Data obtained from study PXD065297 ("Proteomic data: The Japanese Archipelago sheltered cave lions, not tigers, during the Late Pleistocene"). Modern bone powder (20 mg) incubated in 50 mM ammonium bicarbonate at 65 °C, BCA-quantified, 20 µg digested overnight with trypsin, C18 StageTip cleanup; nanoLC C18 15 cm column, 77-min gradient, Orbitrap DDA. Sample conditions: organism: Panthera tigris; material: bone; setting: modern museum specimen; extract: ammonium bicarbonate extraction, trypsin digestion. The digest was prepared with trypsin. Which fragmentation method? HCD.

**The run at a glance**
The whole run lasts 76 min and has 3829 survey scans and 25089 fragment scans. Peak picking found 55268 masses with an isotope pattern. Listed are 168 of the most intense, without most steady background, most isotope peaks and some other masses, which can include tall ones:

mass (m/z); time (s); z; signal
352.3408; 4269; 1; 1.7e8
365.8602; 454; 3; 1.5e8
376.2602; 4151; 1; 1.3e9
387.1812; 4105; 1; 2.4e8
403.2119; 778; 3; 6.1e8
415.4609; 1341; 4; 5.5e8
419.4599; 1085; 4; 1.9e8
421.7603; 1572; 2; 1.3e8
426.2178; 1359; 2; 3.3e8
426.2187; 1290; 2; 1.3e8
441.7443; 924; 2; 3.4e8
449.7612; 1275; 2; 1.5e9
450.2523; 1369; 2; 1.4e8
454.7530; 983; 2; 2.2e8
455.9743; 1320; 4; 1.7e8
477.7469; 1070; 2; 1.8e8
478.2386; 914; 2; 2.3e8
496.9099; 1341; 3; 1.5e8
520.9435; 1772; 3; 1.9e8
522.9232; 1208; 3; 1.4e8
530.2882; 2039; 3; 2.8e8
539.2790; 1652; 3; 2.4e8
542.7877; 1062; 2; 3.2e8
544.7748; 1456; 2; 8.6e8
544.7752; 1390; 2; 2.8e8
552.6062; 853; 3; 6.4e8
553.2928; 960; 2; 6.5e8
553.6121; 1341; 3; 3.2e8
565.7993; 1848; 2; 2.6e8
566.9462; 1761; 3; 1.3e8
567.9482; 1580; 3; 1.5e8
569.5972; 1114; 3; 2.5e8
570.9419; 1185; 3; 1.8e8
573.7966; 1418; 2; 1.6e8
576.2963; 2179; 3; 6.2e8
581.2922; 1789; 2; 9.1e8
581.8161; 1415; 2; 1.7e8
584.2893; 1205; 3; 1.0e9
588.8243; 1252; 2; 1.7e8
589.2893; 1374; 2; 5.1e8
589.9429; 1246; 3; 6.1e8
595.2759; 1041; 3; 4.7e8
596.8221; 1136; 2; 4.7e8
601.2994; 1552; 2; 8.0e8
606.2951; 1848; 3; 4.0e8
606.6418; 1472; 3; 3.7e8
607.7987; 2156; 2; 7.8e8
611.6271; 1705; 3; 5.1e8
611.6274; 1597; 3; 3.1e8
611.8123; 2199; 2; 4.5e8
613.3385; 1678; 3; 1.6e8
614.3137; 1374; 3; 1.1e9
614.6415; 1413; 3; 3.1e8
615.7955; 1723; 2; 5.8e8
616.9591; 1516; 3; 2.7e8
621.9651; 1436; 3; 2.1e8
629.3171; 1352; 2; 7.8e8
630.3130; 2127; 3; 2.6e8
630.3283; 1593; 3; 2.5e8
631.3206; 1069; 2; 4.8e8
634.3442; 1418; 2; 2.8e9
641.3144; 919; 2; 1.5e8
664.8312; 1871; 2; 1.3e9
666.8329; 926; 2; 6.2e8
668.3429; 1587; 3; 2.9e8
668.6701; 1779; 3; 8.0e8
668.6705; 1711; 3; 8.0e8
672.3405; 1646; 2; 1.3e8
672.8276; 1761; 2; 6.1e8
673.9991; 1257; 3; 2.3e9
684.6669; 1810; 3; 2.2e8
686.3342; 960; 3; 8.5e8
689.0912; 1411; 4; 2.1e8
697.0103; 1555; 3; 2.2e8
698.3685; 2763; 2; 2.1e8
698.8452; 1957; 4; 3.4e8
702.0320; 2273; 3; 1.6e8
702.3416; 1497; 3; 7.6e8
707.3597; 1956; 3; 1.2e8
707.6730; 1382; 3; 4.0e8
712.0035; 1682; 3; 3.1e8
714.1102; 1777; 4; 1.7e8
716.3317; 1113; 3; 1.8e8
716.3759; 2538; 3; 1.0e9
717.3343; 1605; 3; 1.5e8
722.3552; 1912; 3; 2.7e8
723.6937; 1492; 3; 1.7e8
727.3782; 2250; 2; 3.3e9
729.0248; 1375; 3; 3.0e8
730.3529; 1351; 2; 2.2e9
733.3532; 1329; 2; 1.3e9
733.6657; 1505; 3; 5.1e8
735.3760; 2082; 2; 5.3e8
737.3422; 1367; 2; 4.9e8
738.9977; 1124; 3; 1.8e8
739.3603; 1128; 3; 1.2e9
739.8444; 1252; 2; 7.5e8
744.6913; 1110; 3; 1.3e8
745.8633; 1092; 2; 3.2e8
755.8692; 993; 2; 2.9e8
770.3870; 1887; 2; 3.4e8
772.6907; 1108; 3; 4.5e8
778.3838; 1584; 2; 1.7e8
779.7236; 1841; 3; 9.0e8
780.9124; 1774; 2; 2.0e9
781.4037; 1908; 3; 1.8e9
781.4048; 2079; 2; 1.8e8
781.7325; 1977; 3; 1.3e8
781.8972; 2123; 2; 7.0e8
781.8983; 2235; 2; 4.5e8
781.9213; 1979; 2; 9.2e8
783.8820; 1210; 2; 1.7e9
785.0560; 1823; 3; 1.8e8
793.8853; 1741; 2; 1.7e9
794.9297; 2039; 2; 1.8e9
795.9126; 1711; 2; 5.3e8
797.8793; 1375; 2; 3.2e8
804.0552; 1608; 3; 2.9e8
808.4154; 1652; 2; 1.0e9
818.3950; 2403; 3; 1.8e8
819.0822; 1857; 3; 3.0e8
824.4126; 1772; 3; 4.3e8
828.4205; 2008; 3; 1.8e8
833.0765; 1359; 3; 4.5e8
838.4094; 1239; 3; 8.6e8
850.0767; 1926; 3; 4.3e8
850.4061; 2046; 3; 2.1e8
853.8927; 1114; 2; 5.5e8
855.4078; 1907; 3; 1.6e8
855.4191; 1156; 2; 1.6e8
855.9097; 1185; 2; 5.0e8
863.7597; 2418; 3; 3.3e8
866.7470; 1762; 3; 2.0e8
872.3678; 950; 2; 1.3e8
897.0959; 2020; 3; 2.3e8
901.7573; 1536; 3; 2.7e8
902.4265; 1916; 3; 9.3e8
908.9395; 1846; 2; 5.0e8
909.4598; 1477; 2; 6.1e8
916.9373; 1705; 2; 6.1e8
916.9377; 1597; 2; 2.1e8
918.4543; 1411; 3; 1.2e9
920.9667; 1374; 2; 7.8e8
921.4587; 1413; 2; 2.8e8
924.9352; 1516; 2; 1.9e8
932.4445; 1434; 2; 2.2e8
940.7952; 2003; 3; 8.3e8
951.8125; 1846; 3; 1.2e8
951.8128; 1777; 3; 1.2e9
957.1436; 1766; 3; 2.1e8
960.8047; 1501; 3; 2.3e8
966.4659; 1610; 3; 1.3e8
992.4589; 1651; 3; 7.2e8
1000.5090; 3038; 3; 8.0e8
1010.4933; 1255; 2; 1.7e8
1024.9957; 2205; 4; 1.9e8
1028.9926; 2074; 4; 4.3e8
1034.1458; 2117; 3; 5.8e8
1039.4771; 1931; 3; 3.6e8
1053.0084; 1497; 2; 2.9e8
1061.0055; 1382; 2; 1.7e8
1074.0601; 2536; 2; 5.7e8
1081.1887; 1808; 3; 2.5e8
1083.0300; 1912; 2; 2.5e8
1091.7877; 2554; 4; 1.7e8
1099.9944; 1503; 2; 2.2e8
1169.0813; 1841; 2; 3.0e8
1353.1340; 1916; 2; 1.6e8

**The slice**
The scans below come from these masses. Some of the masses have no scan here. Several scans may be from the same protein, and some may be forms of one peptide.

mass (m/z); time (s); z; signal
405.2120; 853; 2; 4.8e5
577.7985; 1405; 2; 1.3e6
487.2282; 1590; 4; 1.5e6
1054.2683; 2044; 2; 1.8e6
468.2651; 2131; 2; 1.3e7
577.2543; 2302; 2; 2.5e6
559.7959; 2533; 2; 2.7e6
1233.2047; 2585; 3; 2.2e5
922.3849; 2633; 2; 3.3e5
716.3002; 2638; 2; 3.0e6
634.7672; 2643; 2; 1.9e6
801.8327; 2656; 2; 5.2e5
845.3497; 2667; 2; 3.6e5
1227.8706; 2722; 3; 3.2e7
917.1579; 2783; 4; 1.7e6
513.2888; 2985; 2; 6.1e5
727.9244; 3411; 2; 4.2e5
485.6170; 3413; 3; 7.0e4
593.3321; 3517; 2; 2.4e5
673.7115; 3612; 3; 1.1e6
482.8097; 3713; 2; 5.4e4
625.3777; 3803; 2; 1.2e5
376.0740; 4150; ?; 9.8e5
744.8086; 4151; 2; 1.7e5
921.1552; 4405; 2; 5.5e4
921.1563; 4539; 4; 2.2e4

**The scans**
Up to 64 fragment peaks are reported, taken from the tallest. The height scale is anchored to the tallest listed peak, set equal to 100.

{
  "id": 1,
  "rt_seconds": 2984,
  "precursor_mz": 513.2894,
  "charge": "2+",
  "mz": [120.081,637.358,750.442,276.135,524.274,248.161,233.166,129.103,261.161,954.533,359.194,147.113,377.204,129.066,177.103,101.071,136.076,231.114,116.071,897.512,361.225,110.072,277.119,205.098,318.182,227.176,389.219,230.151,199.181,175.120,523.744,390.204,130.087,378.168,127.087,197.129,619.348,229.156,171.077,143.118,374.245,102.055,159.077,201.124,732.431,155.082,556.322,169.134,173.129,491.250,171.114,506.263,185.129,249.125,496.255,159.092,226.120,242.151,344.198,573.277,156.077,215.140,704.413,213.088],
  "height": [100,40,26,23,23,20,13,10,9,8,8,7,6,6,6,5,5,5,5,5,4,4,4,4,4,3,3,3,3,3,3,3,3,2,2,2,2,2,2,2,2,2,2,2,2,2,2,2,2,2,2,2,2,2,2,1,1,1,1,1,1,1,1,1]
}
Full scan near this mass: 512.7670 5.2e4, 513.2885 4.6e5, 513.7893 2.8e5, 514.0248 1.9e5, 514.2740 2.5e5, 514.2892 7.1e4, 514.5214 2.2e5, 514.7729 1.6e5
Labelled peaks: [(102.055, "imm(E)"), (120.081, "imm(F)"), (129.103, "y1-H2O"), (130.087, "y1-NH3"), (147.113, "y1"), (197.129, "internal-LT-H2O"), (199.181, "internal-IL-CO"), (215.140, "internal-LT"), (227.176, "internal-IL"), (231.114, "internal-TF-H2O"), (249.125, "internal-TF"), (276.135, "b2"), (277.119, "internal-FE"), (361.225, "a3"), (378.168, "internal-TFE"), (389.219, "b3"), (491.250, "internal-LTFE"), (506.263, "y4-H2O"), (524.274, "y4"), (619.348, "y5-H2O"), (637.358, "y5"), (732.431, "y6-H2O"), (750.442, "y6")]
Assignment: KM(ox)ILTFEK
Chance of being right: 0.80
From: Beta-catenin-like protein 1 (CTNNBL1, A0A8C8WFE1, Panthera leo), if the peptide is right

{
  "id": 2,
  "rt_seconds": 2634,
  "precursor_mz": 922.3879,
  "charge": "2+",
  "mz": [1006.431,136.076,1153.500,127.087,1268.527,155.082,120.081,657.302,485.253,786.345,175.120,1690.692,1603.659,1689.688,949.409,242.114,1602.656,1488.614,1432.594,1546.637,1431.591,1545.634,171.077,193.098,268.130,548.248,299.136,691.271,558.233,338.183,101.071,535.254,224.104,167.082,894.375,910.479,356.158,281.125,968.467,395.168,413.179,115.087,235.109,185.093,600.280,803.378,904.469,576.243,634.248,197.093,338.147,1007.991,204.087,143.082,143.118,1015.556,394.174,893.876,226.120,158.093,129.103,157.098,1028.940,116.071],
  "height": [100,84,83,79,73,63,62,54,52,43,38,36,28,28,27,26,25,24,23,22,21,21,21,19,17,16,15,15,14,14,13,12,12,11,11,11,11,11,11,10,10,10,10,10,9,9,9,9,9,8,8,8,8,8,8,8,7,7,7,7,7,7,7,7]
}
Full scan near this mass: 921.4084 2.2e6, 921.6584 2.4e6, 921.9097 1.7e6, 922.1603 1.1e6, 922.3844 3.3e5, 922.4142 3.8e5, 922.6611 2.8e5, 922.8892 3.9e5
Labelled peaks: [(120.081, "imm(F)"), (127.087, "a2"), (136.076, "imm(Y)"), (155.082, "b2"), (157.098, "internal-PS-CO"), (158.093, "y1-NH3"), (167.082, "internal-PS-H2O"), (175.120, "y1"), (185.093, "internal-PS"), (224.104, "b3-H2O"), (242.114, "b3"), (281.125, "b4-H2O"), (299.136, "b4"), (338.147, "b5-H2O"), (338.183, "y2"), (356.158, "b5"), (395.168, "b6-H2O"), (413.179, "b6"), (485.253, "y3"), (548.248, "a7"), (558.233, "b7-H2O"), (576.243, "b7"), (600.280, "y4"), (657.302, "y5"), (691.271, "b8"), (786.345, "y6"), (893.876, "y16(2+)"), (894.375, "y16(2+) iso1"), (949.409, "y7"), (1006.431, "y8"), (1153.500, "y9"), (1268.527, "y10"), (1431.591, "y11"), (1432.594, "y11 iso1"), (1488.614, "y12"), (1545.634, "y13"), (1546.637, "y13 iso1"), (1602.656, "y14"), (1603.659, "y14 iso1"), (1689.688, "y15"), (1690.692, "y15 iso1")]
Assignment: GPSGGGYDFGYEGDFYR
Chance of being right: 0.99
From: Collagen type I alpha 2 chain (COL1A2, A0A8C8XMR9, Panthera leo)

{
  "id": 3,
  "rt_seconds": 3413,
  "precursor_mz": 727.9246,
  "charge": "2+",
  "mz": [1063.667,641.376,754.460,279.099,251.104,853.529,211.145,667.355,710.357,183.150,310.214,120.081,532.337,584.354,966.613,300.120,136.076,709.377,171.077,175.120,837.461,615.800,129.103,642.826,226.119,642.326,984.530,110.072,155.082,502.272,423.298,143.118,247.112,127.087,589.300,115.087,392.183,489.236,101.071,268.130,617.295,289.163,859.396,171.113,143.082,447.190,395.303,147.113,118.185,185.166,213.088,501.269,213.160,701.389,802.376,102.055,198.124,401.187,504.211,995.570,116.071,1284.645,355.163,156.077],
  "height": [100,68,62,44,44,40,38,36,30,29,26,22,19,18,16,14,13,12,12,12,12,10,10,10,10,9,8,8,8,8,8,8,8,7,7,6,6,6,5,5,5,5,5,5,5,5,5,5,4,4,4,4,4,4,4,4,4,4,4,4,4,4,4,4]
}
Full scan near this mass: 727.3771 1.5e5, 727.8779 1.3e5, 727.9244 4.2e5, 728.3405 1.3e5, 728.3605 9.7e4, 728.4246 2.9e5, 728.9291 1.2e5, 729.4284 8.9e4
Labelled peaks: [(101.071, "imm(Q)"), (127.087, "internal-GP-CO"), (136.076, "imm(Y)"), (143.118, "internal-LG-CO"), (155.082, "internal-GP"), (171.113, "internal-LG"), (175.120, "y1"), (183.150, "internal-LP-CO"), (185.166, "internal-LV-CO"), (198.124, "internal-PQ-CO"), (211.145, "internal-LP"), (213.160, "internal-LV"), (226.119, "internal-PQ"), (251.104, "a2"), (279.099, "b2"), (310.214, "internal-PLV"), (392.183, "b3"), (423.298, "internal-LPLV"), (489.236, "b4"), (532.337, "y10(2+)"), (584.354, "y5"), (641.376, "y6"), (701.389, "b6"), (754.460, "y7"), (853.529, "y8"), (966.613, "y9"), (1063.667, "y10")]
Assignment: DYLPLVLGPQALR
Chance of being right: 0.99
From: Myeloperoxidase (MPO, A0A8C9D6R1, Panthera leo)

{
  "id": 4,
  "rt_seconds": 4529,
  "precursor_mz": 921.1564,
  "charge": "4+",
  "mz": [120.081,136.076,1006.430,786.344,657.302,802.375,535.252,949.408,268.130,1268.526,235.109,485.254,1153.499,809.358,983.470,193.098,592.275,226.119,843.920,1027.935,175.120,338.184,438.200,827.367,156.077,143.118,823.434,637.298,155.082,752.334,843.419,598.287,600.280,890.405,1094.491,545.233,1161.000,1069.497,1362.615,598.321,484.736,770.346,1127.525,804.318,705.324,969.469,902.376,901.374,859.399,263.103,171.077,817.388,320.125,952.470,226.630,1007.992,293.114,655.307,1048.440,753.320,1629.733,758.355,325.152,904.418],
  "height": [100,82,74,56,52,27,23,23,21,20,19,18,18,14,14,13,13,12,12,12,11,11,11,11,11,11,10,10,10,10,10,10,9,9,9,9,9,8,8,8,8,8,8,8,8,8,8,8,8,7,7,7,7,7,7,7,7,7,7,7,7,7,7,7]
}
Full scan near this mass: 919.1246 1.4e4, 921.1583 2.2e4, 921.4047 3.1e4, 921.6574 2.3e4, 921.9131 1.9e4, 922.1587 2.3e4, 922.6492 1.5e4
Labelled peaks: [(120.081, "imm(F)"), (136.076, "imm(Y)"), (155.082, "internal-GP"), (171.077, "internal-GP(ox)"), (175.120, "y1"), (226.119, "internal-GPA"), (235.109, "internal-DF-CO"), (263.103, "internal-DF"), (268.130, "internal-GP(ox)P"), (293.114, "internal-YE"), (320.125, "internal-DFG"), (325.152, "internal-GP(ox)PG"), (338.184, "y2"), (438.200, "internal-PGP(ox)P(ox)G"), (485.254, "y3"), (535.252, "internal-P(ox)PGPP(ox)G"), (545.233, "b6"), (600.280, "y4"), (657.302, "y5"), (752.334, "b9-H2O"), (753.320, "b9-NH3"), (770.346, "b9"), (786.344, "y6"), (809.358, "b10-H2O"), (827.367, "b10"), (949.408, "y7"), (1006.430, "y8"), (1094.491, "b13"), (1153.499, "y9"), (1161.000, "y22(2+)"), (1268.526, "y10")]
Assignment: GSQGSQGPAGP(ox)PGPP(ox)GPPGP(ox)P(ox)GPSGGGYDFGYEGDFYR
Chance of being right: 0.05
Competing matches: GSQGSQGPAGPP(ox)GPP(ox)GP(ox)PGP(ox)PGPSGGGYDFGYEGDFYR [0.05]; GSQGSQGPAGP(ox)PGPP(ox)GPP(ox)GP(ox)PGPSGGGYDFGYEGDFYR [0.05]; GSQGSQGPAGP(ox)PGPP(ox)GP(ox)P(ox)GPPGPSGGGYDFGYEGDFYR [0.05]
Localization is not certain.
From: Collagen type I alpha 2 chain (COL1A2, A0A8C8XMR9, Panthera leo), if the peptide is right

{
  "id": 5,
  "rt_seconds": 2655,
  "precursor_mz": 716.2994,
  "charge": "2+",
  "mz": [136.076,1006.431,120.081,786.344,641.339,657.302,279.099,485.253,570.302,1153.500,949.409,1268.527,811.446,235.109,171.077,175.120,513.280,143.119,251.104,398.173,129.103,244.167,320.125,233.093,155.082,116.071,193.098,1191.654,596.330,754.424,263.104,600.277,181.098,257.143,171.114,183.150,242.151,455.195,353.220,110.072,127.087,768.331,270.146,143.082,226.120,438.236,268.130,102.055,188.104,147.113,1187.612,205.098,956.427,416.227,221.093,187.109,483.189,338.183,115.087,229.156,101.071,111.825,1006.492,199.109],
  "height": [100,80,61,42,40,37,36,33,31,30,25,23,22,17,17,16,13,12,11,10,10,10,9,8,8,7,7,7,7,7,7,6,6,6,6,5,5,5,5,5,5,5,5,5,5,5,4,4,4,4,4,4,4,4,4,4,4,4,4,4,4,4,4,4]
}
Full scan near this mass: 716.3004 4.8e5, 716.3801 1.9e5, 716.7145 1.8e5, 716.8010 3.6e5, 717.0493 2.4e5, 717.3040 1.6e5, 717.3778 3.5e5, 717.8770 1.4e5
Compared with scan 2, the neutral mass is about 412.18 Da lighter. Recurring here: scan 2's y3, y4, y5, y6, y7, y8, y9 and y10. Shifted by that mass: scan 2's b8 to 279.099 (b2 here).
Labelled peaks: [(102.055, "imm(E)"), (120.081, "imm(F)"), (136.076, "imm(Y)"), (175.120, "y1"), (193.098, "internal-GY-CO"), (205.098, "internal-FG"), (221.093, "internal-GY"), (235.109, "internal-DF-CO"), (251.104, "a2"), (263.104, "internal-DF"), (279.099, "b2"), (320.125, "internal-DFG"), (338.183, "y2"), (398.173, "a3"), (455.195, "a4"), (483.189, "b4"), (485.253, "y3"), (600.277, "y4"), (657.302, "y5"), (768.331, "y6-H2O"), (786.344, "y6"), (949.409, "y7"), (1006.431, "y8"), (1153.500, "y9"), (1268.527, "y10")]
Assignment: YDFGYEGDFYR
Chance of being right: 0.99
From: Collagen type I alpha 2 chain (COL1A2, A0A8C8XMR9, Panthera leo)

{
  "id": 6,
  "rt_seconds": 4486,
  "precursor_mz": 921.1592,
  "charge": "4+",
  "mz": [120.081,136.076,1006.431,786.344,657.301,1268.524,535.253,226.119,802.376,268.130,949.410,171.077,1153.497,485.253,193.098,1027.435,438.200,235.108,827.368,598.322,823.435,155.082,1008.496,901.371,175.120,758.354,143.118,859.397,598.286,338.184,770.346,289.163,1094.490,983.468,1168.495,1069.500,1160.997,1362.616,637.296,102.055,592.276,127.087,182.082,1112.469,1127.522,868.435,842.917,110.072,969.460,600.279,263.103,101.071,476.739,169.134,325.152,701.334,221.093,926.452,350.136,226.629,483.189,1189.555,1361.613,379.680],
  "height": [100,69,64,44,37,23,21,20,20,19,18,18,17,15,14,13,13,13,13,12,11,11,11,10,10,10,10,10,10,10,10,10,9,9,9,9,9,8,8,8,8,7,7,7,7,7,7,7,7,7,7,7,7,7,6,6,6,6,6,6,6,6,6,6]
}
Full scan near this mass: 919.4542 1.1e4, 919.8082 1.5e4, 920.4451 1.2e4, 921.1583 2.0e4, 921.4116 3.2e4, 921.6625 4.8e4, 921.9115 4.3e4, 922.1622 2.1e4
Labelled peaks: [(101.071, "imm(Q)"), (102.055, "imm(E)"), (120.081, "imm(F)"), (127.087, "internal-GP-CO"), (136.076, "imm(Y)"), (155.082, "internal-GP"), (171.077, "internal-P(ox)G"), (175.120, "y1"), (193.098, "internal-GY-CO"), (221.093, "internal-GY"), (226.119, "internal-GPA"), (235.108, "internal-DF-CO"), (263.103, "internal-DF"), (268.130, "internal-GPP(ox)"), (325.152, "internal-GPP(ox)G"), (338.184, "y2"), (350.136, "internal-GYE"), (438.200, "internal-P(ox)GPP(ox)G"), (483.189, "internal-GYDF"), (485.253, "y3"), (535.253, "internal-PP(ox)GPP(ox)G"), (600.279, "y4"), (657.301, "y5"), (770.346, "b9"), (786.344, "y6"), (827.368, "b10"), (949.410, "y7"), (1006.431, "y8"), (1027.435, "y19(2+)"), (1094.490, "b13"), (1112.469, "y21(2+)"), (1153.497, "y9"), (1160.997, "y22(2+)"), (1268.524, "y10"), (1361.613, "b16"), (1362.616, "b16 iso1")]
Assignment: GSQGSQGPAGPP(ox)GPP(ox)GPP(ox)GPP(ox)GPSGGGYDFGYEGDFYR
Chance of being right: 0.35
From: Collagen type I alpha 2 chain (COL1A2, A0A8C8XMR9, Panthera leo), if the peptide is right

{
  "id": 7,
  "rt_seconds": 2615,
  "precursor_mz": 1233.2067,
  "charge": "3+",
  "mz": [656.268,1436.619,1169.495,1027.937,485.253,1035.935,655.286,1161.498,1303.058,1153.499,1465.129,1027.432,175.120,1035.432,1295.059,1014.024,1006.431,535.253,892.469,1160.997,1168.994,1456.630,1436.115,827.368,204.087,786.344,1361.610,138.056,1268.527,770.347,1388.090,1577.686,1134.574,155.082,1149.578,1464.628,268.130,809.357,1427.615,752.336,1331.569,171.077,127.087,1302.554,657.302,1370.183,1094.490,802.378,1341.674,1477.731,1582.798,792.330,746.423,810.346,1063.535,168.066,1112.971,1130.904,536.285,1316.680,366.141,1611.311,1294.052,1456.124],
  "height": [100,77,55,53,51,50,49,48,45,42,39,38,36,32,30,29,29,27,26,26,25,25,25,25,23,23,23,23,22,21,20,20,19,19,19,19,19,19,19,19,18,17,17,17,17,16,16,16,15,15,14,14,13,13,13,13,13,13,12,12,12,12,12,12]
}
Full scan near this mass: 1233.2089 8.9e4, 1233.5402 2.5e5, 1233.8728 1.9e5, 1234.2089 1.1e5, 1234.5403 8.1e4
Labelled peaks: [(175.120, "y1"), (268.130, "internal-GPP(ox)"), (485.253, "y3"), (535.253, "internal-PP(ox)GPP(ox)G"), (657.302, "y5"), (752.336, "b9-H2O"), (770.347, "b9"), (786.344, "y6"), (809.357, "b10-H2O"), (810.346, "b10-NH3"), (827.368, "b10"), (1006.431, "y8"), (1027.432, "y19(2+)"), (1027.937, "y19(2+) iso1"), (1094.490, "b13"), (1153.499, "y9"), (1168.994, "y22(2+)"), (1169.495, "y22(2+) iso1"), (1268.527, "y10"), (1294.052, "y25-NH3(2+)"), (1302.554, "y25(2+)"), (1303.058, "y25(2+) iso1"), (1361.610, "b16"), (1427.615, "y28-NH3(2+)"), (1436.115, "y28(2+)"), (1436.619, "y28(2+) iso1"), (1456.124, "y29-NH3(2+)"), (1456.630, "y29-NH3(2+) iso1"), (1464.628, "y29(2+)"), (1465.129, "y29(2+) iso1")]
Assignment: GSQGSQGPAGPP(ox)GPP(ox)GP(ox)P(ox)GPP(ox)GPSGGGYDFGYEGDFYR
Chance of being right: 0.15
Competing matches: GSQGSQGPAGPP(ox)GPP(ox)GPP(ox)GP(ox)P(ox)GPSGGGYDFGYEGDFYR [0.10]; GSQGSQGPAGPP(ox)GPP(ox)GPP(ox)GPP(ox)GP(ox)SGGGYDFGYEGDFYR [0.10]
Localization is not certain.
From: Collagen type I alpha 2 chain (COL1A2, A0A8C8XMR9, Panthera leo), if the peptide is right

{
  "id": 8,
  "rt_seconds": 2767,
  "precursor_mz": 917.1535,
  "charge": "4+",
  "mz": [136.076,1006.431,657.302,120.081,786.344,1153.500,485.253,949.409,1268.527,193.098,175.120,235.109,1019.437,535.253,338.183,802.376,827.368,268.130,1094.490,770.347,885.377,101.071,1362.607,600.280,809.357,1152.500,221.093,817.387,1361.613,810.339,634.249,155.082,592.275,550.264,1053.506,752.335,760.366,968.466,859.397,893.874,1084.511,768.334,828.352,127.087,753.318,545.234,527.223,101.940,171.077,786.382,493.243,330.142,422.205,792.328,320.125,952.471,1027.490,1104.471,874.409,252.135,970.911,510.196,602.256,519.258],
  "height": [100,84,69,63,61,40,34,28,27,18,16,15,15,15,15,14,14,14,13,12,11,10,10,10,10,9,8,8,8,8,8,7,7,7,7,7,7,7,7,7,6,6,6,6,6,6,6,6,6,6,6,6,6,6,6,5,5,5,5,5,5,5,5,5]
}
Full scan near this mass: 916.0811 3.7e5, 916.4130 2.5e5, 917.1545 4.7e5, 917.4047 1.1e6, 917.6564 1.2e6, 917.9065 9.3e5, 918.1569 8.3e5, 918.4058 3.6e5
Compared with scan 2, the neutral mass is about 1821.82 Da heavier. Shared peaks include that scan's y4, y5, y6, y7, y8, y9, y10 and y16(2+).
Labelled peaks: [(101.071, "imm(Q)"), (120.081, "imm(F)"), (127.087, "internal-GP-CO"), (136.076, "imm(Y)"), (155.082, "internal-GP"), (171.077, "internal-P(ox)G"), (175.120, "y1"), (193.098, "internal-GY-CO"), (221.093, "internal-GY"), (252.135, "internal-GPP"), (268.130, "internal-GPP(ox)"), (320.125, "internal-DFG"), (330.142, "b4"), (338.183, "y2"), (422.205, "internal-P(ox)GPPG"), (485.253, "y3"), (493.243, "internal-PAGPP(ox)G"), (519.258, "internal-PP(ox)GPPG"), (527.223, "b6-H2O"), (535.253, "internal-PP(ox)GPP(ox)G"), (545.234, "b6"), (600.280, "y4"), (602.256, "b7"), (657.302, "y5"), (752.335, "b9-H2O"), (753.318, "b9-NH3"), (768.334, "y6-H2O"), (770.347, "b9"), (786.344, "y6"), (809.357, "b10-H2O"), (810.339, "b10-NH3"), (827.368, "b10"), (893.874, "y16(2+)"), (949.409, "y7"), (970.911, "y18(2+)"), (1006.431, "y8"), (1019.437, "y19(2+)"), (1094.490, "b13"), (1104.471, "y21(2+)"), (1153.500, "y9"), (1268.527, "y10"), (1361.613, "b16"), (1362.607, "b16 iso1")]
Assignment: GSQGSQGPAGPP(ox)GPP(ox)GPP(ox)GPPGPSGGGYDFGYEGDFYR
Chance of being right: 0.60
From: Collagen type I alpha 2 chain (COL1A2, A0A8C8XMR9, Panthera leo), if the peptide is right

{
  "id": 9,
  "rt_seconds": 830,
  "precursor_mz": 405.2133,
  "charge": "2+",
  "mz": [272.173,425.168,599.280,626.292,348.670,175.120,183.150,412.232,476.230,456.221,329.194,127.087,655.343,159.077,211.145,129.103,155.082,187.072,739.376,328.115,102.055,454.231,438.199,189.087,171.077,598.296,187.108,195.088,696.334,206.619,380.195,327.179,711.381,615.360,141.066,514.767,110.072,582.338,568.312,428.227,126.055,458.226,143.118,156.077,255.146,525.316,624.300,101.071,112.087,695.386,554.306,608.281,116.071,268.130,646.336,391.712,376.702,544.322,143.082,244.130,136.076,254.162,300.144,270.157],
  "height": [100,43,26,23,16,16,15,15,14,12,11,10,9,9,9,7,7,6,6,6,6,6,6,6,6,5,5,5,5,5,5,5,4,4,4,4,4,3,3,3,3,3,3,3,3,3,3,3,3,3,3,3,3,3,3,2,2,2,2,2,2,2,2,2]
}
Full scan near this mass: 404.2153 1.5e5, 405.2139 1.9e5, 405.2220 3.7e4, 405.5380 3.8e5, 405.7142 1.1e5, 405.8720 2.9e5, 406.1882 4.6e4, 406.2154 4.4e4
Labelled peaks: [(112.087, "imm(R-NH3)"), (175.120, "y1"), (183.150, "a2"), (211.145, "b2"), (254.162, "y2-H2O"), (255.146, "y2-NH3"), (272.173, "y2"), (300.144, "y5(2+)"), (328.115, "internal-PDD"), (348.670, "y6(2+)"), (425.168, "internal-PPDD"), (599.280, "y5"), (696.334, "y6")]
Assignment: IPPDDPR
Chance of being right: 0.85
From: Myeloperoxidase (MPO, A0A8C9D6R1, Panthera leo)

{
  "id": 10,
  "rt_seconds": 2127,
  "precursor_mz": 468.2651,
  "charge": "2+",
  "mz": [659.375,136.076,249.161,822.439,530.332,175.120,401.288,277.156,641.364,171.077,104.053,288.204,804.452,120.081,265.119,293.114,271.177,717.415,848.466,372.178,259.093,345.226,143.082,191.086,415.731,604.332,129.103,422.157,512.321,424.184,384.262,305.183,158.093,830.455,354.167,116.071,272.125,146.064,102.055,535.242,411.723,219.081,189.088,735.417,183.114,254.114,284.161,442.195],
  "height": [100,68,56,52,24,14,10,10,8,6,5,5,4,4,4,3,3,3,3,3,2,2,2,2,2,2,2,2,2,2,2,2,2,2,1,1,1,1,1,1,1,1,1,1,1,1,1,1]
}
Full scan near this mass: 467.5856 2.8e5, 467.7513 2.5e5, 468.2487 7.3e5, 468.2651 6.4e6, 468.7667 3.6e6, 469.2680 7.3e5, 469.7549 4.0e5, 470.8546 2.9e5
Labelled peaks: [(102.055, "imm(E)"), (136.076, "imm(Y)"), (158.093, "y1-NH3"), (175.120, "y1"), (249.161, "a2"), (259.093, "internal-EE"), (265.119, "internal-YE-CO"), (271.177, "y2-NH3"), (277.156, "b2"), (288.204, "y2"), (293.114, "internal-YE"), (354.167, "internal-EEL-H2O"), (372.178, "internal-EEL"), (384.262, "y3-NH3"), (401.288, "y3"), (411.723, "y6(2+)"), (422.157, "internal-YEE"), (512.321, "y4-H2O"), (530.332, "y4"), (535.242, "b4"), (641.364, "y5-H2O"), (659.375, "y5"), (822.439, "y6")]
Assignment: LYEELLR
Chance of being right: 0.99
From: Clusterin (CLU, A0A8C9D183, Panthera leo)

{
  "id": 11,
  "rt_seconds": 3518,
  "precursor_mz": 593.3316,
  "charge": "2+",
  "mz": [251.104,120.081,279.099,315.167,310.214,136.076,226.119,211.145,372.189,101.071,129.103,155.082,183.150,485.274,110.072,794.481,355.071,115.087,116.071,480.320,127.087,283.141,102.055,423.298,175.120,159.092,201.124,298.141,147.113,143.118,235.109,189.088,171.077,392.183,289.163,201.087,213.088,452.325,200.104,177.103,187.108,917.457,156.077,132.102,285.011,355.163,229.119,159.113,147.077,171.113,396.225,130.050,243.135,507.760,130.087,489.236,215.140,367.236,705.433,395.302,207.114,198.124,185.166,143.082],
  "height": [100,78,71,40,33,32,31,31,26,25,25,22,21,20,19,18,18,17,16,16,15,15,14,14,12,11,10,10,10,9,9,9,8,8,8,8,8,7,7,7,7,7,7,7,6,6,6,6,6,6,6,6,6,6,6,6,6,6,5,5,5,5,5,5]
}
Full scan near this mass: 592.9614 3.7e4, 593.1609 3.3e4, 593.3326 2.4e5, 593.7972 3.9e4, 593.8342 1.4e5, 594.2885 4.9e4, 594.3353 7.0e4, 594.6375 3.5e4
Against scan 3, the neutral mass is about 269.19 Da lighter. Recurring here: scan 3's b2, b3 and b4. Shifted by that mass: that scan's y5 to 315.167 (y3 here), y6 to 372.189 (y4 here), y7 to 485.274 (y5 here), y10 to 794.481 (y8 here).
Labelled peaks: [(101.071, "imm(Q)"), (136.076, "imm(Y)"), (200.104, "y2-H2O"), (201.087, "y2-NH3"), (251.104, "a2"), (279.099, "b2"), (283.141, "internal-GPQ"), (298.141, "y3-NH3"), (310.214, "internal-PLV"), (315.167, "y3"), (355.163, "y4-NH3"), (367.236, "internal-VLGP"), (372.189, "y4"), (392.183, "b3"), (396.225, "internal-LGPQ"), (423.298, "internal-LPLV"), (480.320, "internal-PLVLG"), (485.274, "y5"), (489.236, "b4"), (794.481, "y8")]
Assignment: DYLPLVLGPQA
Chance of being right: 0.99
From: Myeloperoxidase (MPO, A0A8C9D6R1, Panthera leo)

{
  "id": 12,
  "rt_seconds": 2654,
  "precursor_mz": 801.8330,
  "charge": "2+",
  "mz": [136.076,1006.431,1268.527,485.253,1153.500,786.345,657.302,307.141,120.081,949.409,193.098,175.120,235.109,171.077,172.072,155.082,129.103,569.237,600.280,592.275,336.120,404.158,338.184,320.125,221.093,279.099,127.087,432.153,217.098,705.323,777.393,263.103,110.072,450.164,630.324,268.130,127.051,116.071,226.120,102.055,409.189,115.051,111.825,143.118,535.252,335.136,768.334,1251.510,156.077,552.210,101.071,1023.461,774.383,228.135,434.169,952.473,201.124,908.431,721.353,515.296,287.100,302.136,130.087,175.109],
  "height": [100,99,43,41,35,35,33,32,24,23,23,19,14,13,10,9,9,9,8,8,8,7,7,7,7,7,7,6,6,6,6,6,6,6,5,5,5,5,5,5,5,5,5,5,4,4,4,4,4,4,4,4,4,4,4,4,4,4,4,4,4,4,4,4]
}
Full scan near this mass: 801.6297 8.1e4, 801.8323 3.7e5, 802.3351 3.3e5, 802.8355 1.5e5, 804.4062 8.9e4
Relative to scan 5, this peptide measures about 171.07 Da heavier. Shared peaks include that scan's y3, y4, y5, y6, y7, y8, y9 and y10. Shifted by that mass: that scan's b2 to 450.164 (b5 here).
Labelled peaks: [(102.055, "imm(E)"), (115.051, "b2"), (120.081, "imm(F)"), (136.076, "imm(Y)"), (172.072, "b3"), (175.120, "y1"), (193.098, "internal-GY-CO"), (221.093, "internal-GY"), (235.109, "internal-DF-CO"), (263.103, "internal-DF"), (279.099, "internal-YD"), (307.141, "a4"), (320.125, "internal-DFG"), (335.136, "b4"), (336.120, "internal-GYD"), (338.184, "y2"), (432.153, "b5-H2O"), (450.164, "b5"), (485.253, "y3"), (600.280, "y4"), (657.302, "y5"), (768.334, "y6-H2O"), (786.345, "y6"), (949.409, "y7"), (1006.431, "y8"), (1153.500, "y9"), (1251.510, "y10-NH3"), (1268.527, "y10")]
Assignment: GGGYDFGYEGDFYR
Chance of being right: 0.99
From: Collagen type I alpha 2 chain (COL1A2, A0A8C8XMR9, Panthera leo)

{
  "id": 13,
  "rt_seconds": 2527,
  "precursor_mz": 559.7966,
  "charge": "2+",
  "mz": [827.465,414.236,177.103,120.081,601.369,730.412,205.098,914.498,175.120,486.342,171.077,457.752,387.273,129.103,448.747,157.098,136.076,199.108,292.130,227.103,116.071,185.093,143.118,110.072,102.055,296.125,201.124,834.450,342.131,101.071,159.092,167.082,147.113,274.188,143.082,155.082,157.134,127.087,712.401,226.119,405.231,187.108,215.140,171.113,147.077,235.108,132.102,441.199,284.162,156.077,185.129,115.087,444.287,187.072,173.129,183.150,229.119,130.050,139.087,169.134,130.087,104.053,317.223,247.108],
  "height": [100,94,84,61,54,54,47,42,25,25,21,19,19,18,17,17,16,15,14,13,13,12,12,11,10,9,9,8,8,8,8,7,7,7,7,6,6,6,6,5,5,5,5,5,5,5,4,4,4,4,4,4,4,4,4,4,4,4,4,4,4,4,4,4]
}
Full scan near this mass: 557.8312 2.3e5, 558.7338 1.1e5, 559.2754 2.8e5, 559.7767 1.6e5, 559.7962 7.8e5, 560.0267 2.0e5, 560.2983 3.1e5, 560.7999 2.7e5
Labelled peaks: [(102.055, "imm(E)"), (120.081, "imm(F)"), (157.098, "internal-SP-CO"), (167.082, "internal-SP-H2O"), (175.120, "y1"), (177.103, "a2"), (185.093, "internal-SP"), (199.108, "internal-PE-CO"), (205.098, "b2"), (227.103, "internal-PE"), (235.108, "internal-FS"), (274.188, "y2"), (292.130, "b3"), (342.131, "internal-PED"), (387.273, "y3"), (405.231, "y7-H2O(2+)"), (414.236, "y7(2+)"), (441.199, "internal-PEDV"), (448.747, "y8-H2O(2+)"), (457.752, "y8(2+)"), (486.342, "y4"), (601.369, "y5"), (712.401, "y6-H2O"), (730.412, "y6"), (827.465, "y7"), (914.498, "y8")]
Assignment: GFSPEDVLVR
Chance of being right: 0.99
From: Ig-like domain-containing protein (A0A8C8Y4M0, Panthera leo)

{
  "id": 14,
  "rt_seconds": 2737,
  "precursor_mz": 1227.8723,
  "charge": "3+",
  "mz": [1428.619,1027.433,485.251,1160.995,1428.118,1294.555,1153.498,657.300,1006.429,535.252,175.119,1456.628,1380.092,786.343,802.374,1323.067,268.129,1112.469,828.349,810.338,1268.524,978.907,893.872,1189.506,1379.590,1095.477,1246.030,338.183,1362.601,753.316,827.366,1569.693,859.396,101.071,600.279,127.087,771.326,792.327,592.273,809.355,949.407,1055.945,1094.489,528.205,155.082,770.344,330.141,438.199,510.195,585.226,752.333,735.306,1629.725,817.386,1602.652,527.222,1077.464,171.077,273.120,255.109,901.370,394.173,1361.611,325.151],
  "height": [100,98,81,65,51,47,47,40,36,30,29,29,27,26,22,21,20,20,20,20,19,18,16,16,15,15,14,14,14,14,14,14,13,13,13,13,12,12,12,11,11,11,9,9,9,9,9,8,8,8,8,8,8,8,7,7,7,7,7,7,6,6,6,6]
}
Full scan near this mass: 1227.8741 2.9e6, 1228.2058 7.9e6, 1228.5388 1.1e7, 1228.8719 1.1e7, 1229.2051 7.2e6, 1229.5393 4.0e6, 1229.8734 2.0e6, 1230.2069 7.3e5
Compared with scan 2, the neutral mass is about 1837.83 Da heavier. The peaks in common include that scan's y5, y6, y7, y8, y9, y10, y14 and y16(2+).
Labelled peaks: [(101.071, "imm(Q)"), (127.087, "internal-GP-CO"), (155.082, "internal-GP"), (171.077, "internal-P(ox)G"), (175.119, "y1"), (255.109, "b3-H2O"), (268.129, "internal-GPP(ox)"), (273.120, "b3"), (325.151, "internal-GPP(ox)G"), (330.141, "b4"), (338.183, "y2"), (438.199, "internal-P(ox)GPP(ox)G"), (485.251, "y3"), (527.222, "b6-H2O"), (528.205, "b6-NH3"), (535.252, "internal-PP(ox)GPP(ox)G"), (585.226, "b7-NH3"), (600.279, "y4"), (657.300, "y5"), (752.333, "b9-H2O"), (753.316, "b9-NH3"), (770.344, "b9"), (786.343, "y6"), (809.355, "b10-H2O"), (810.338, "b10-NH3"), (827.366, "b10"), (893.872, "y16(2+)"), (949.407, "y7"), (978.907, "y18(2+)"), (1006.429, "y8"), (1027.433, "y19(2+)"), (1055.945, "y20(2+)"), (1077.464, "b13-NH3"), (1094.489, "b13"), (1112.469, "y21(2+)"), (1153.498, "y9"), (1160.995, "y22(2+)"), (1189.506, "y23(2+)"), (1246.030, "y24(2+)"), (1268.524, "y10"), (1294.555, "y25(2+)"), (1323.067, "y26(2+)"), (1361.611, "b16"), (1379.590, "y27(2+)"), (1380.092, "y27(2+) iso1"), (1428.118, "y28(2+)"), (1428.619, "y28(2+) iso1"), (1456.628, "y29(2+)"), (1602.652, "y14")]
Assignment: GSQGSQGPAGPP(ox)GPP(ox)GPP(ox)GPP(ox)GPSGGGYDFGYEGDFYR
Chance of being right: 0.70
From: Collagen type I alpha 2 chain (COL1A2, A0A8C8XMR9, Panthera leo), if the peptide is right

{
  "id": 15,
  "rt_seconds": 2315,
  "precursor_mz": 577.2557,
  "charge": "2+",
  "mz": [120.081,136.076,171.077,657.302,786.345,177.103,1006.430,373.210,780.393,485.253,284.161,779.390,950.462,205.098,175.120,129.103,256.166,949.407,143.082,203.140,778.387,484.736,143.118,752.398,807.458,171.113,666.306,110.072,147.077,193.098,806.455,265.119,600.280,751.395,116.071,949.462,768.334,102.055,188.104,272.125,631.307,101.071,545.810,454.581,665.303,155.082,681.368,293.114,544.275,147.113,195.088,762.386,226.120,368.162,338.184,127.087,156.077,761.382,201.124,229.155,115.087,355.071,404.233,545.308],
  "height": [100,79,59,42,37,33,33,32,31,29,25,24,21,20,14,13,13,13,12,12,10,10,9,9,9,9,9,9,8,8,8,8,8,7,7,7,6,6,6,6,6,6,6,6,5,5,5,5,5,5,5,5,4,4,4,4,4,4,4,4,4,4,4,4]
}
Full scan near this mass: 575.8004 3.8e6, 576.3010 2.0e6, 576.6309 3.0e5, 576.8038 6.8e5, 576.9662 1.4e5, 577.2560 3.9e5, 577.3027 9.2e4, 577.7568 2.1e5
Compared with scan 5, this peptide measures about 278.09 Da lighter. The peaks in common include that scan's y1, y2, y3, y4, y5, y6, y7 and y8. Moved by the same mass: scan 5's b4 to 205.098 (b2 here).
Labelled peaks: [(102.055, "imm(E)"), (120.081, "imm(F)"), (136.076, "imm(Y)"), (175.120, "y1"), (177.103, "a2"), (205.098, "b2"), (265.119, "internal-YE-CO"), (293.114, "internal-YE"), (338.184, "y2"), (368.162, "b3"), (485.253, "y3"), (600.280, "y4"), (657.302, "y5"), (768.334, "y6-H2O"), (786.345, "y6"), (949.407, "y7"), (1006.430, "y8")]
Assignment: FGYEGDFYR
Chance of being right: 0.99
From: Collagen type I alpha 2 chain (COL1A2, A0A8C8XMR9, Panthera leo)

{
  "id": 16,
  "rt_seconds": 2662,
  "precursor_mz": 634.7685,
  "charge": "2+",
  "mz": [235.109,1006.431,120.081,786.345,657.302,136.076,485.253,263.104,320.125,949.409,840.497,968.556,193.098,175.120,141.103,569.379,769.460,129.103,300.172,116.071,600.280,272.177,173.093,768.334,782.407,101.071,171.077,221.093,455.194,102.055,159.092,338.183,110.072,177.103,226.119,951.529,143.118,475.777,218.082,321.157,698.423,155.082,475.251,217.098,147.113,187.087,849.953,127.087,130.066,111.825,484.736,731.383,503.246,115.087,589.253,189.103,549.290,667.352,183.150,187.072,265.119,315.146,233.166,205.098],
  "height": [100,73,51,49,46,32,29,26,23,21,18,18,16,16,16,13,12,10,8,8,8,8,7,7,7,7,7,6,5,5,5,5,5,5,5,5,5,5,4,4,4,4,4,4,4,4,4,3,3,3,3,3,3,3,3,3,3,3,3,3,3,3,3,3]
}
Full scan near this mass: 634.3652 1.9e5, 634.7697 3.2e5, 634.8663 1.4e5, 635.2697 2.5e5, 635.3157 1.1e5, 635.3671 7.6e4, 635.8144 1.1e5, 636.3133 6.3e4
Compared with scan 15, the neutral mass is about 115.03 Da heavier. Recurring here: that scan's y1, y2, y3, y4, y5, y6, y7 and y8. Shifted by that mass: that scan's b2 to 320.125 (b3 here).
Labelled peaks: [(102.055, "imm(E)"), (120.081, "imm(F)"), (136.076, "imm(Y)"), (175.120, "y1"), (177.103, "internal-FG-CO"), (187.072, "internal-EG"), (193.098, "internal-GY-CO"), (205.098, "internal-FG"), (221.093, "internal-GY"), (235.109, "a2"), (263.104, "b2"), (320.125, "b3"), (321.157, "y2-NH3"), (338.183, "y2"), (485.253, "y3"), (600.280, "y4"), (657.302, "y5"), (768.334, "y6-H2O"), (786.345, "y6"), (949.409, "y7"), (1006.431, "y8")]
Assignment: DFGYEGDFYR
Chance of being right: 0.99
From: Collagen type I alpha 2 chain (COL1A2, A0A8C8XMR9, Panthera leo)

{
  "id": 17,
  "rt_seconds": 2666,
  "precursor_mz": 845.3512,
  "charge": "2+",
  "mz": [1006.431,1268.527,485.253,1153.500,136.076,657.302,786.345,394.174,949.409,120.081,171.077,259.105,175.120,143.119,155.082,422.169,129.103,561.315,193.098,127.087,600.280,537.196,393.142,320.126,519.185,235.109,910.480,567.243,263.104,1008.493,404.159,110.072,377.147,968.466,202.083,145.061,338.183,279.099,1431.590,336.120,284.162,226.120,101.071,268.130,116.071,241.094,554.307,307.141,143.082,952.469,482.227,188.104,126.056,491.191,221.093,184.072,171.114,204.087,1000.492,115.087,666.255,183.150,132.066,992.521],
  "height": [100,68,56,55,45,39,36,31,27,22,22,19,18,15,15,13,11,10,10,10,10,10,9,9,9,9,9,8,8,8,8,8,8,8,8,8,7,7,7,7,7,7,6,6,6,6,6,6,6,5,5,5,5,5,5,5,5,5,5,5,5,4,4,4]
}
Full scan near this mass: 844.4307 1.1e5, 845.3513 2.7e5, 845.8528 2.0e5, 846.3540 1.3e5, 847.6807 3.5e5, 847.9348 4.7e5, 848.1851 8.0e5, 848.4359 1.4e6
Against scan 12, this peptide measures about 87.04 Da heavier. The peaks in common include that scan's y3, y4, y5, y6, y7, y8, y9 and y10. Moved by the same mass: that scan's b2 to 202.083 (b3 here), b3 to 259.105 (b4 here), b4 to 422.169 (b5 here), b5 to 537.196 (b6 here).
Labelled peaks: [(120.081, "imm(F)"), (136.076, "imm(Y)"), (145.061, "b2"), (175.120, "y1"), (184.072, "b3-H2O"), (193.098, "internal-GY-CO"), (202.083, "b3"), (221.093, "internal-GY"), (235.109, "internal-DF-CO"), (241.094, "b4-H2O"), (259.105, "b4"), (263.104, "internal-DF"), (279.099, "internal-YD"), (320.126, "internal-DFG"), (336.120, "internal-GYD"), (338.183, "y2"), (393.142, "internal-GGYD"), (394.174, "a5"), (404.159, "b5-H2O"), (422.169, "b5"), (485.253, "y3"), (519.185, "b6-H2O"), (537.196, "b6"), (600.280, "y4"), (657.302, "y5"), (666.255, "b7-H2O"), (786.345, "y6"), (949.409, "y7"), (1006.431, "y8"), (1153.500, "y9"), (1268.527, "y10"), (1431.590, "y11")]
Assignment: SGGGYDFGYEGDFYR
Chance of being right: 0.99
From: Collagen type I alpha 2 chain (COL1A2, A0A8C8XMR9, Panthera leo)

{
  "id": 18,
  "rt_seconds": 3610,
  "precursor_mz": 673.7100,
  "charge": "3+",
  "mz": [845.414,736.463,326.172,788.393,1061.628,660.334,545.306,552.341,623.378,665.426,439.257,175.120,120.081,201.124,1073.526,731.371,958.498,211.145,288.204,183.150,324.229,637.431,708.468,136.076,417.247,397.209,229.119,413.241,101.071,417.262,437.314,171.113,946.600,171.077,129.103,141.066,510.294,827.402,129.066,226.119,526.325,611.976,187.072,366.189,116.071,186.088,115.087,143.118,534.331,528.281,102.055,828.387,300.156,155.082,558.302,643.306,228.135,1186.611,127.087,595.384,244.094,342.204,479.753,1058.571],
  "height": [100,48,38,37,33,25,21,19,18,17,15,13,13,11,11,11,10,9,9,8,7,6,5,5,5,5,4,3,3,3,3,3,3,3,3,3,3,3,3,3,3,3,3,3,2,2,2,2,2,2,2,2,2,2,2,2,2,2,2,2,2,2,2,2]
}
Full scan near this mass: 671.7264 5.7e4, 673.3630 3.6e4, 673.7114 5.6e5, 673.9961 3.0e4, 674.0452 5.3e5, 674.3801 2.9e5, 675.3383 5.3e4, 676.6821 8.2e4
Labelled peaks: [(101.071, "imm(Q)"), (102.055, "imm(E)"), (129.066, "internal-GA"), (143.118, "internal-IG-CO"), (171.113, "internal-IG"), (175.120, "y1"), (183.150, "a2"), (186.088, "internal-GGA"), (187.072, "internal-AD"), (201.124, "internal-LD-CO"), (211.145, "b2"), (228.135, "internal-IGG"), (229.119, "internal-LD"), (244.094, "internal-DQ"), (288.204, "y2"), (300.156, "internal-DIA"), (324.229, "b3"), (326.172, "internal-PLD"), (342.204, "internal-ILD"), (366.189, "y6(2+)"), (397.209, "internal-DIAP"), (413.241, "internal-LDIA"), (417.247, "y3"), (437.314, "b4"), (439.257, "internal-PILD"), (479.753, "y9(2+)"), (528.281, "y4-NH3"), (534.331, "b5-H2O"), (545.306, "y4"), (552.341, "b5"), (623.378, "internal-PILDIA"), (637.431, "a6"), (643.306, "y5-NH3"), (660.334, "y5"), (665.426, "b6"), (708.468, "a7"), (731.371, "y6"), (736.463, "b7"), (788.393, "y7"), (827.402, "y8-H2O"), (828.387, "y8-NH3"), (845.414, "y8"), (946.600, "b9"), (958.498, "y9"), (1061.628, "b10"), (1073.526, "y10"), (1186.611, "y11")]
Assignment: LPILDIAPLDIGGADQEIR
Chance of being right: 0.99
From: Collagen type I alpha 2 chain (COL1A2, A0A8C8XMR9, Panthera leo)

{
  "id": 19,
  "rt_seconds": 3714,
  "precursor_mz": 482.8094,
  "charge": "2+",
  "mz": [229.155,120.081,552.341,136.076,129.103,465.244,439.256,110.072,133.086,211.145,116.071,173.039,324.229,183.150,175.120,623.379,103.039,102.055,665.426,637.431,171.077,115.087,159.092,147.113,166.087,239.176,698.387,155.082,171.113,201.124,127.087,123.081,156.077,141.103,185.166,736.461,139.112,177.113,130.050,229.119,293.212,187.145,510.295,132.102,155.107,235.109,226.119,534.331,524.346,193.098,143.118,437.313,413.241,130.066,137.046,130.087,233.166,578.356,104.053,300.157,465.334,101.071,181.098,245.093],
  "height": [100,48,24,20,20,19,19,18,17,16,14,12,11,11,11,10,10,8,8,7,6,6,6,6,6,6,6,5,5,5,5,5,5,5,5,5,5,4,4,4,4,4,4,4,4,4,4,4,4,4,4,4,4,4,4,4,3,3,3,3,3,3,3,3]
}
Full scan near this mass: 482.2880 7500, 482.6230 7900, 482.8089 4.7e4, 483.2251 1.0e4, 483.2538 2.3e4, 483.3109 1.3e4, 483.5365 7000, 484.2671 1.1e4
Compared with scan 18, this peptide measures about 1054.50 Da lighter. Recurring here: that scan's b2, b3, b4, b5, b6 and b7. Shifted by that mass: that scan's y11 to 132.102 (y1 here).
Labelled peaks: [(132.102, "y1"), (183.150, "a2"), (211.145, "b2"), (229.155, "y2"), (300.157, "internal-DIA"), (324.229, "b3"), (413.241, "internal-LDIA"), (437.313, "b4"), (439.256, "internal-PILD"), (510.295, "y5-H2O"), (524.346, "a5"), (534.331, "b5-H2O"), (552.341, "b5"), (623.379, "y6-H2O"), (637.431, "a6"), (665.426, "b6"), (736.461, "b7")]
Assignment: LPILDIAPL
Chance of being right: 0.99
From: Collagen type I alpha 2 chain (COL1A2, A0A8C8XMR9, Panthera leo)

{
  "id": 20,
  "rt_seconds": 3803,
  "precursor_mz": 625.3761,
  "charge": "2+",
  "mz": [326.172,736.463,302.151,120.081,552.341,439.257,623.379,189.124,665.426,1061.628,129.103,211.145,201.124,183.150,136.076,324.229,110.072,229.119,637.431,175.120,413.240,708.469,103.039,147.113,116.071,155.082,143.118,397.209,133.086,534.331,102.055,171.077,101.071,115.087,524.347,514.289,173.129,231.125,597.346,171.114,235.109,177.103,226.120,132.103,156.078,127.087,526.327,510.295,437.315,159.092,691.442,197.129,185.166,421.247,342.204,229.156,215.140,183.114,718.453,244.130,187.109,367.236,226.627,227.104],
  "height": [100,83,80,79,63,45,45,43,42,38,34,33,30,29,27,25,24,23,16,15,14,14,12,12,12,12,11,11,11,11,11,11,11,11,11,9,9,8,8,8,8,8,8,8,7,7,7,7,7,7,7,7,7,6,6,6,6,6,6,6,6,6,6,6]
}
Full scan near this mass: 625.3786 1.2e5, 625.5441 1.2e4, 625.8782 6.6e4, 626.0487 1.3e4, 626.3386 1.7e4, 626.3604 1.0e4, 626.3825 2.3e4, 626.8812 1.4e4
Against scan 19, the neutral mass is about 285.13 Da heavier. Recurring here: scan 19's b2, b3, b4, b5, b6 and b7. Moved by the same mass: that scan's y2 to 514.289 (y5 here).
Labelled peaks: [(171.114, "y2-H2O"), (183.150, "a2"), (189.124, "y2"), (211.145, "b2"), (324.229, "b3"), (326.172, "internal-PLD"), (342.204, "internal-ILD"), (397.209, "internal-DIAP"), (413.240, "internal-LDIA"), (437.315, "b4"), (439.257, "internal-PILD"), (514.289, "y5"), (524.347, "a5"), (534.331, "b5-H2O"), (552.341, "b5"), (623.379, "internal-PILDIA"), (637.431, "a6"), (665.426, "b6"), (708.469, "a7"), (718.453, "b7-H2O"), (736.463, "b7"), (1061.628, "b10")]
Assignment: LPILDIAPLDIG
Chance of being right: 0.99
From: Collagen type I alpha 2 chain (COL1A2, A0A8C8XMR9, Panthera leo)

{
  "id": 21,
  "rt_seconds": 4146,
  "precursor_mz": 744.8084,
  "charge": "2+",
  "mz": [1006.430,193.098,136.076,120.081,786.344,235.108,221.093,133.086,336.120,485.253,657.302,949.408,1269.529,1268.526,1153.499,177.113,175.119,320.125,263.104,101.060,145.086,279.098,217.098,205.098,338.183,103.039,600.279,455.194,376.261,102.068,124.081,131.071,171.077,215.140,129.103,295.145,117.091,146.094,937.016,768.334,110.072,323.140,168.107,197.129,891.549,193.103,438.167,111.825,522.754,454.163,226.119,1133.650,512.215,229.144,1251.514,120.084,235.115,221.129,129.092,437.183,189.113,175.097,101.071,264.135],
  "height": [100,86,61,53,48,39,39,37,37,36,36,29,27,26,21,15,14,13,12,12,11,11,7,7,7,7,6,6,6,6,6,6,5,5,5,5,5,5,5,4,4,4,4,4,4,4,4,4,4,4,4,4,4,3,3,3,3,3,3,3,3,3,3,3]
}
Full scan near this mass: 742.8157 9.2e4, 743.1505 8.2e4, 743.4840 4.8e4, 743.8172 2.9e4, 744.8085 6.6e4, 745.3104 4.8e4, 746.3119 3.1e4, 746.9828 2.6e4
Against scan 5, this peptide measures about 57.02 Da heavier. Shared peaks include scan 5's y3, y4, y5, y6, y7, y8, y9 and y10. Moved by the same mass: scan 5's b2 to 336.120 (b3 here).
Labelled peaks: [(120.081, "imm(F)"), (136.076, "imm(Y)"), (175.119, "y1"), (193.098, "a2"), (205.098, "internal-FG"), (221.093, "b2"), (235.108, "internal-DF-CO"), (263.104, "internal-DF"), (279.098, "internal-YD"), (320.125, "internal-DFG"), (336.120, "b3"), (338.183, "y2"), (485.253, "y3"), (600.279, "y4"), (657.302, "y5"), (768.334, "y6-H2O"), (786.344, "y6"), (949.408, "y7"), (1006.430, "y8"), (1153.499, "y9"), (1268.526, "y10"), (1269.529, "y10 iso1")]
Assignment: GYDFGYEGDFYR
Chance of being right: 0.99
From: Collagen type I alpha 2 chain (COL1A2, A0A8C8XMR9, Panthera leo)

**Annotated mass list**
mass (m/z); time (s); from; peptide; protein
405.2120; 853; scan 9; IPPDDPR; MPO
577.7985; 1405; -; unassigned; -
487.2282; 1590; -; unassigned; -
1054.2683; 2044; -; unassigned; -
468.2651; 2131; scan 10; LYEELLR; CLU
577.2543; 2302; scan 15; FGYEGDFYR; COL1A2
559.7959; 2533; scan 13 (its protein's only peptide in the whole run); GFSPEDVLVR; Ig-like domain-containing protein (A0A8C8Y4M0) (rests on one peptide)
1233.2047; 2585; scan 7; GSQGSQGPAGPP(ox)GPP(ox)GP(ox)P(ox)GPP(ox)GPSGGGYDFGYEGDFYR (only a guess); COL1A2, if the peptide is right
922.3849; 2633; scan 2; GPSGGGYDFGYEGDFYR; COL1A2
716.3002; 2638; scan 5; YDFGYEGDFYR; COL1A2
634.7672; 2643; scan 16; DFGYEGDFYR; COL1A2
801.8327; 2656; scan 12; GGGYDFGYEGDFYR; COL1A2
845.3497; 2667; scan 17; SGGGYDFGYEGDFYR; COL1A2
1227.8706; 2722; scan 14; GSQGSQGPAGPP(ox)GPP(ox)GPP(ox)GPP(ox)GPSGGGYDFGYEGDFYR (uncertain); COL1A2, if the peptide is right
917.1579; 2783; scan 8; GSQGSQGPAGPP(ox)GPP(ox)GPP(ox)GPPGPSGGGYDFGYEGDFYR (uncertain); COL1A2, if the peptide is right
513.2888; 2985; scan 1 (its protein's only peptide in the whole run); KM(ox)ILTFEK (uncertain); CTNNBL1, if the peptide is right (rests on one peptide)
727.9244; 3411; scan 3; DYLPLVLGPQALR; MPO
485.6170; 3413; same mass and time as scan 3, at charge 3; DYLPLVLGPQALR; MPO
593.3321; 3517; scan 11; DYLPLVLGPQA; MPO
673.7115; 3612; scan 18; LPILDIAPLDIGGADQEIR; COL1A2
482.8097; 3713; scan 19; LPILDIAPL; COL1A2
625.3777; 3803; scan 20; LPILDIAPLDIG; COL1A2
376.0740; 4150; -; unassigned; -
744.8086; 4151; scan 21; GYDFGYEGDFYR; COL1A2
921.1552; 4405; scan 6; GSQGSQGPAGPP(ox)GPP(ox)GPP(ox)GPP(ox)GPSGGGYDFGYEGDFYR (only a guess); COL1A2, if the peptide is right
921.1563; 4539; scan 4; GSQGSQGPAGP(ox)PGPP(ox)GPPGP(ox)P(ox)GPSGGGYDFGYEGDFYR (only a guess); COL1A2, if the peptide is right

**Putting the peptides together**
- Scans 2, 5, 12, 15, 16, 17, 18, 19, 20 and 21: 10 peptides of Collagen type I alpha 2 chain (COL1A2, A0A8C8XMR9, Panthera leo). These scans cover residues 1103-1119 and 1340-1358 of its 1367 residues. Scans 4, 6, 7, 8 and 14 may belong here too.
- Scans 3, 9 and 11: 3 peptides of Myeloperoxidase (MPO, A0A8C9D6R1, Panthera leo). These scans cover residues 271-277 and 436-448 of its 720 residues.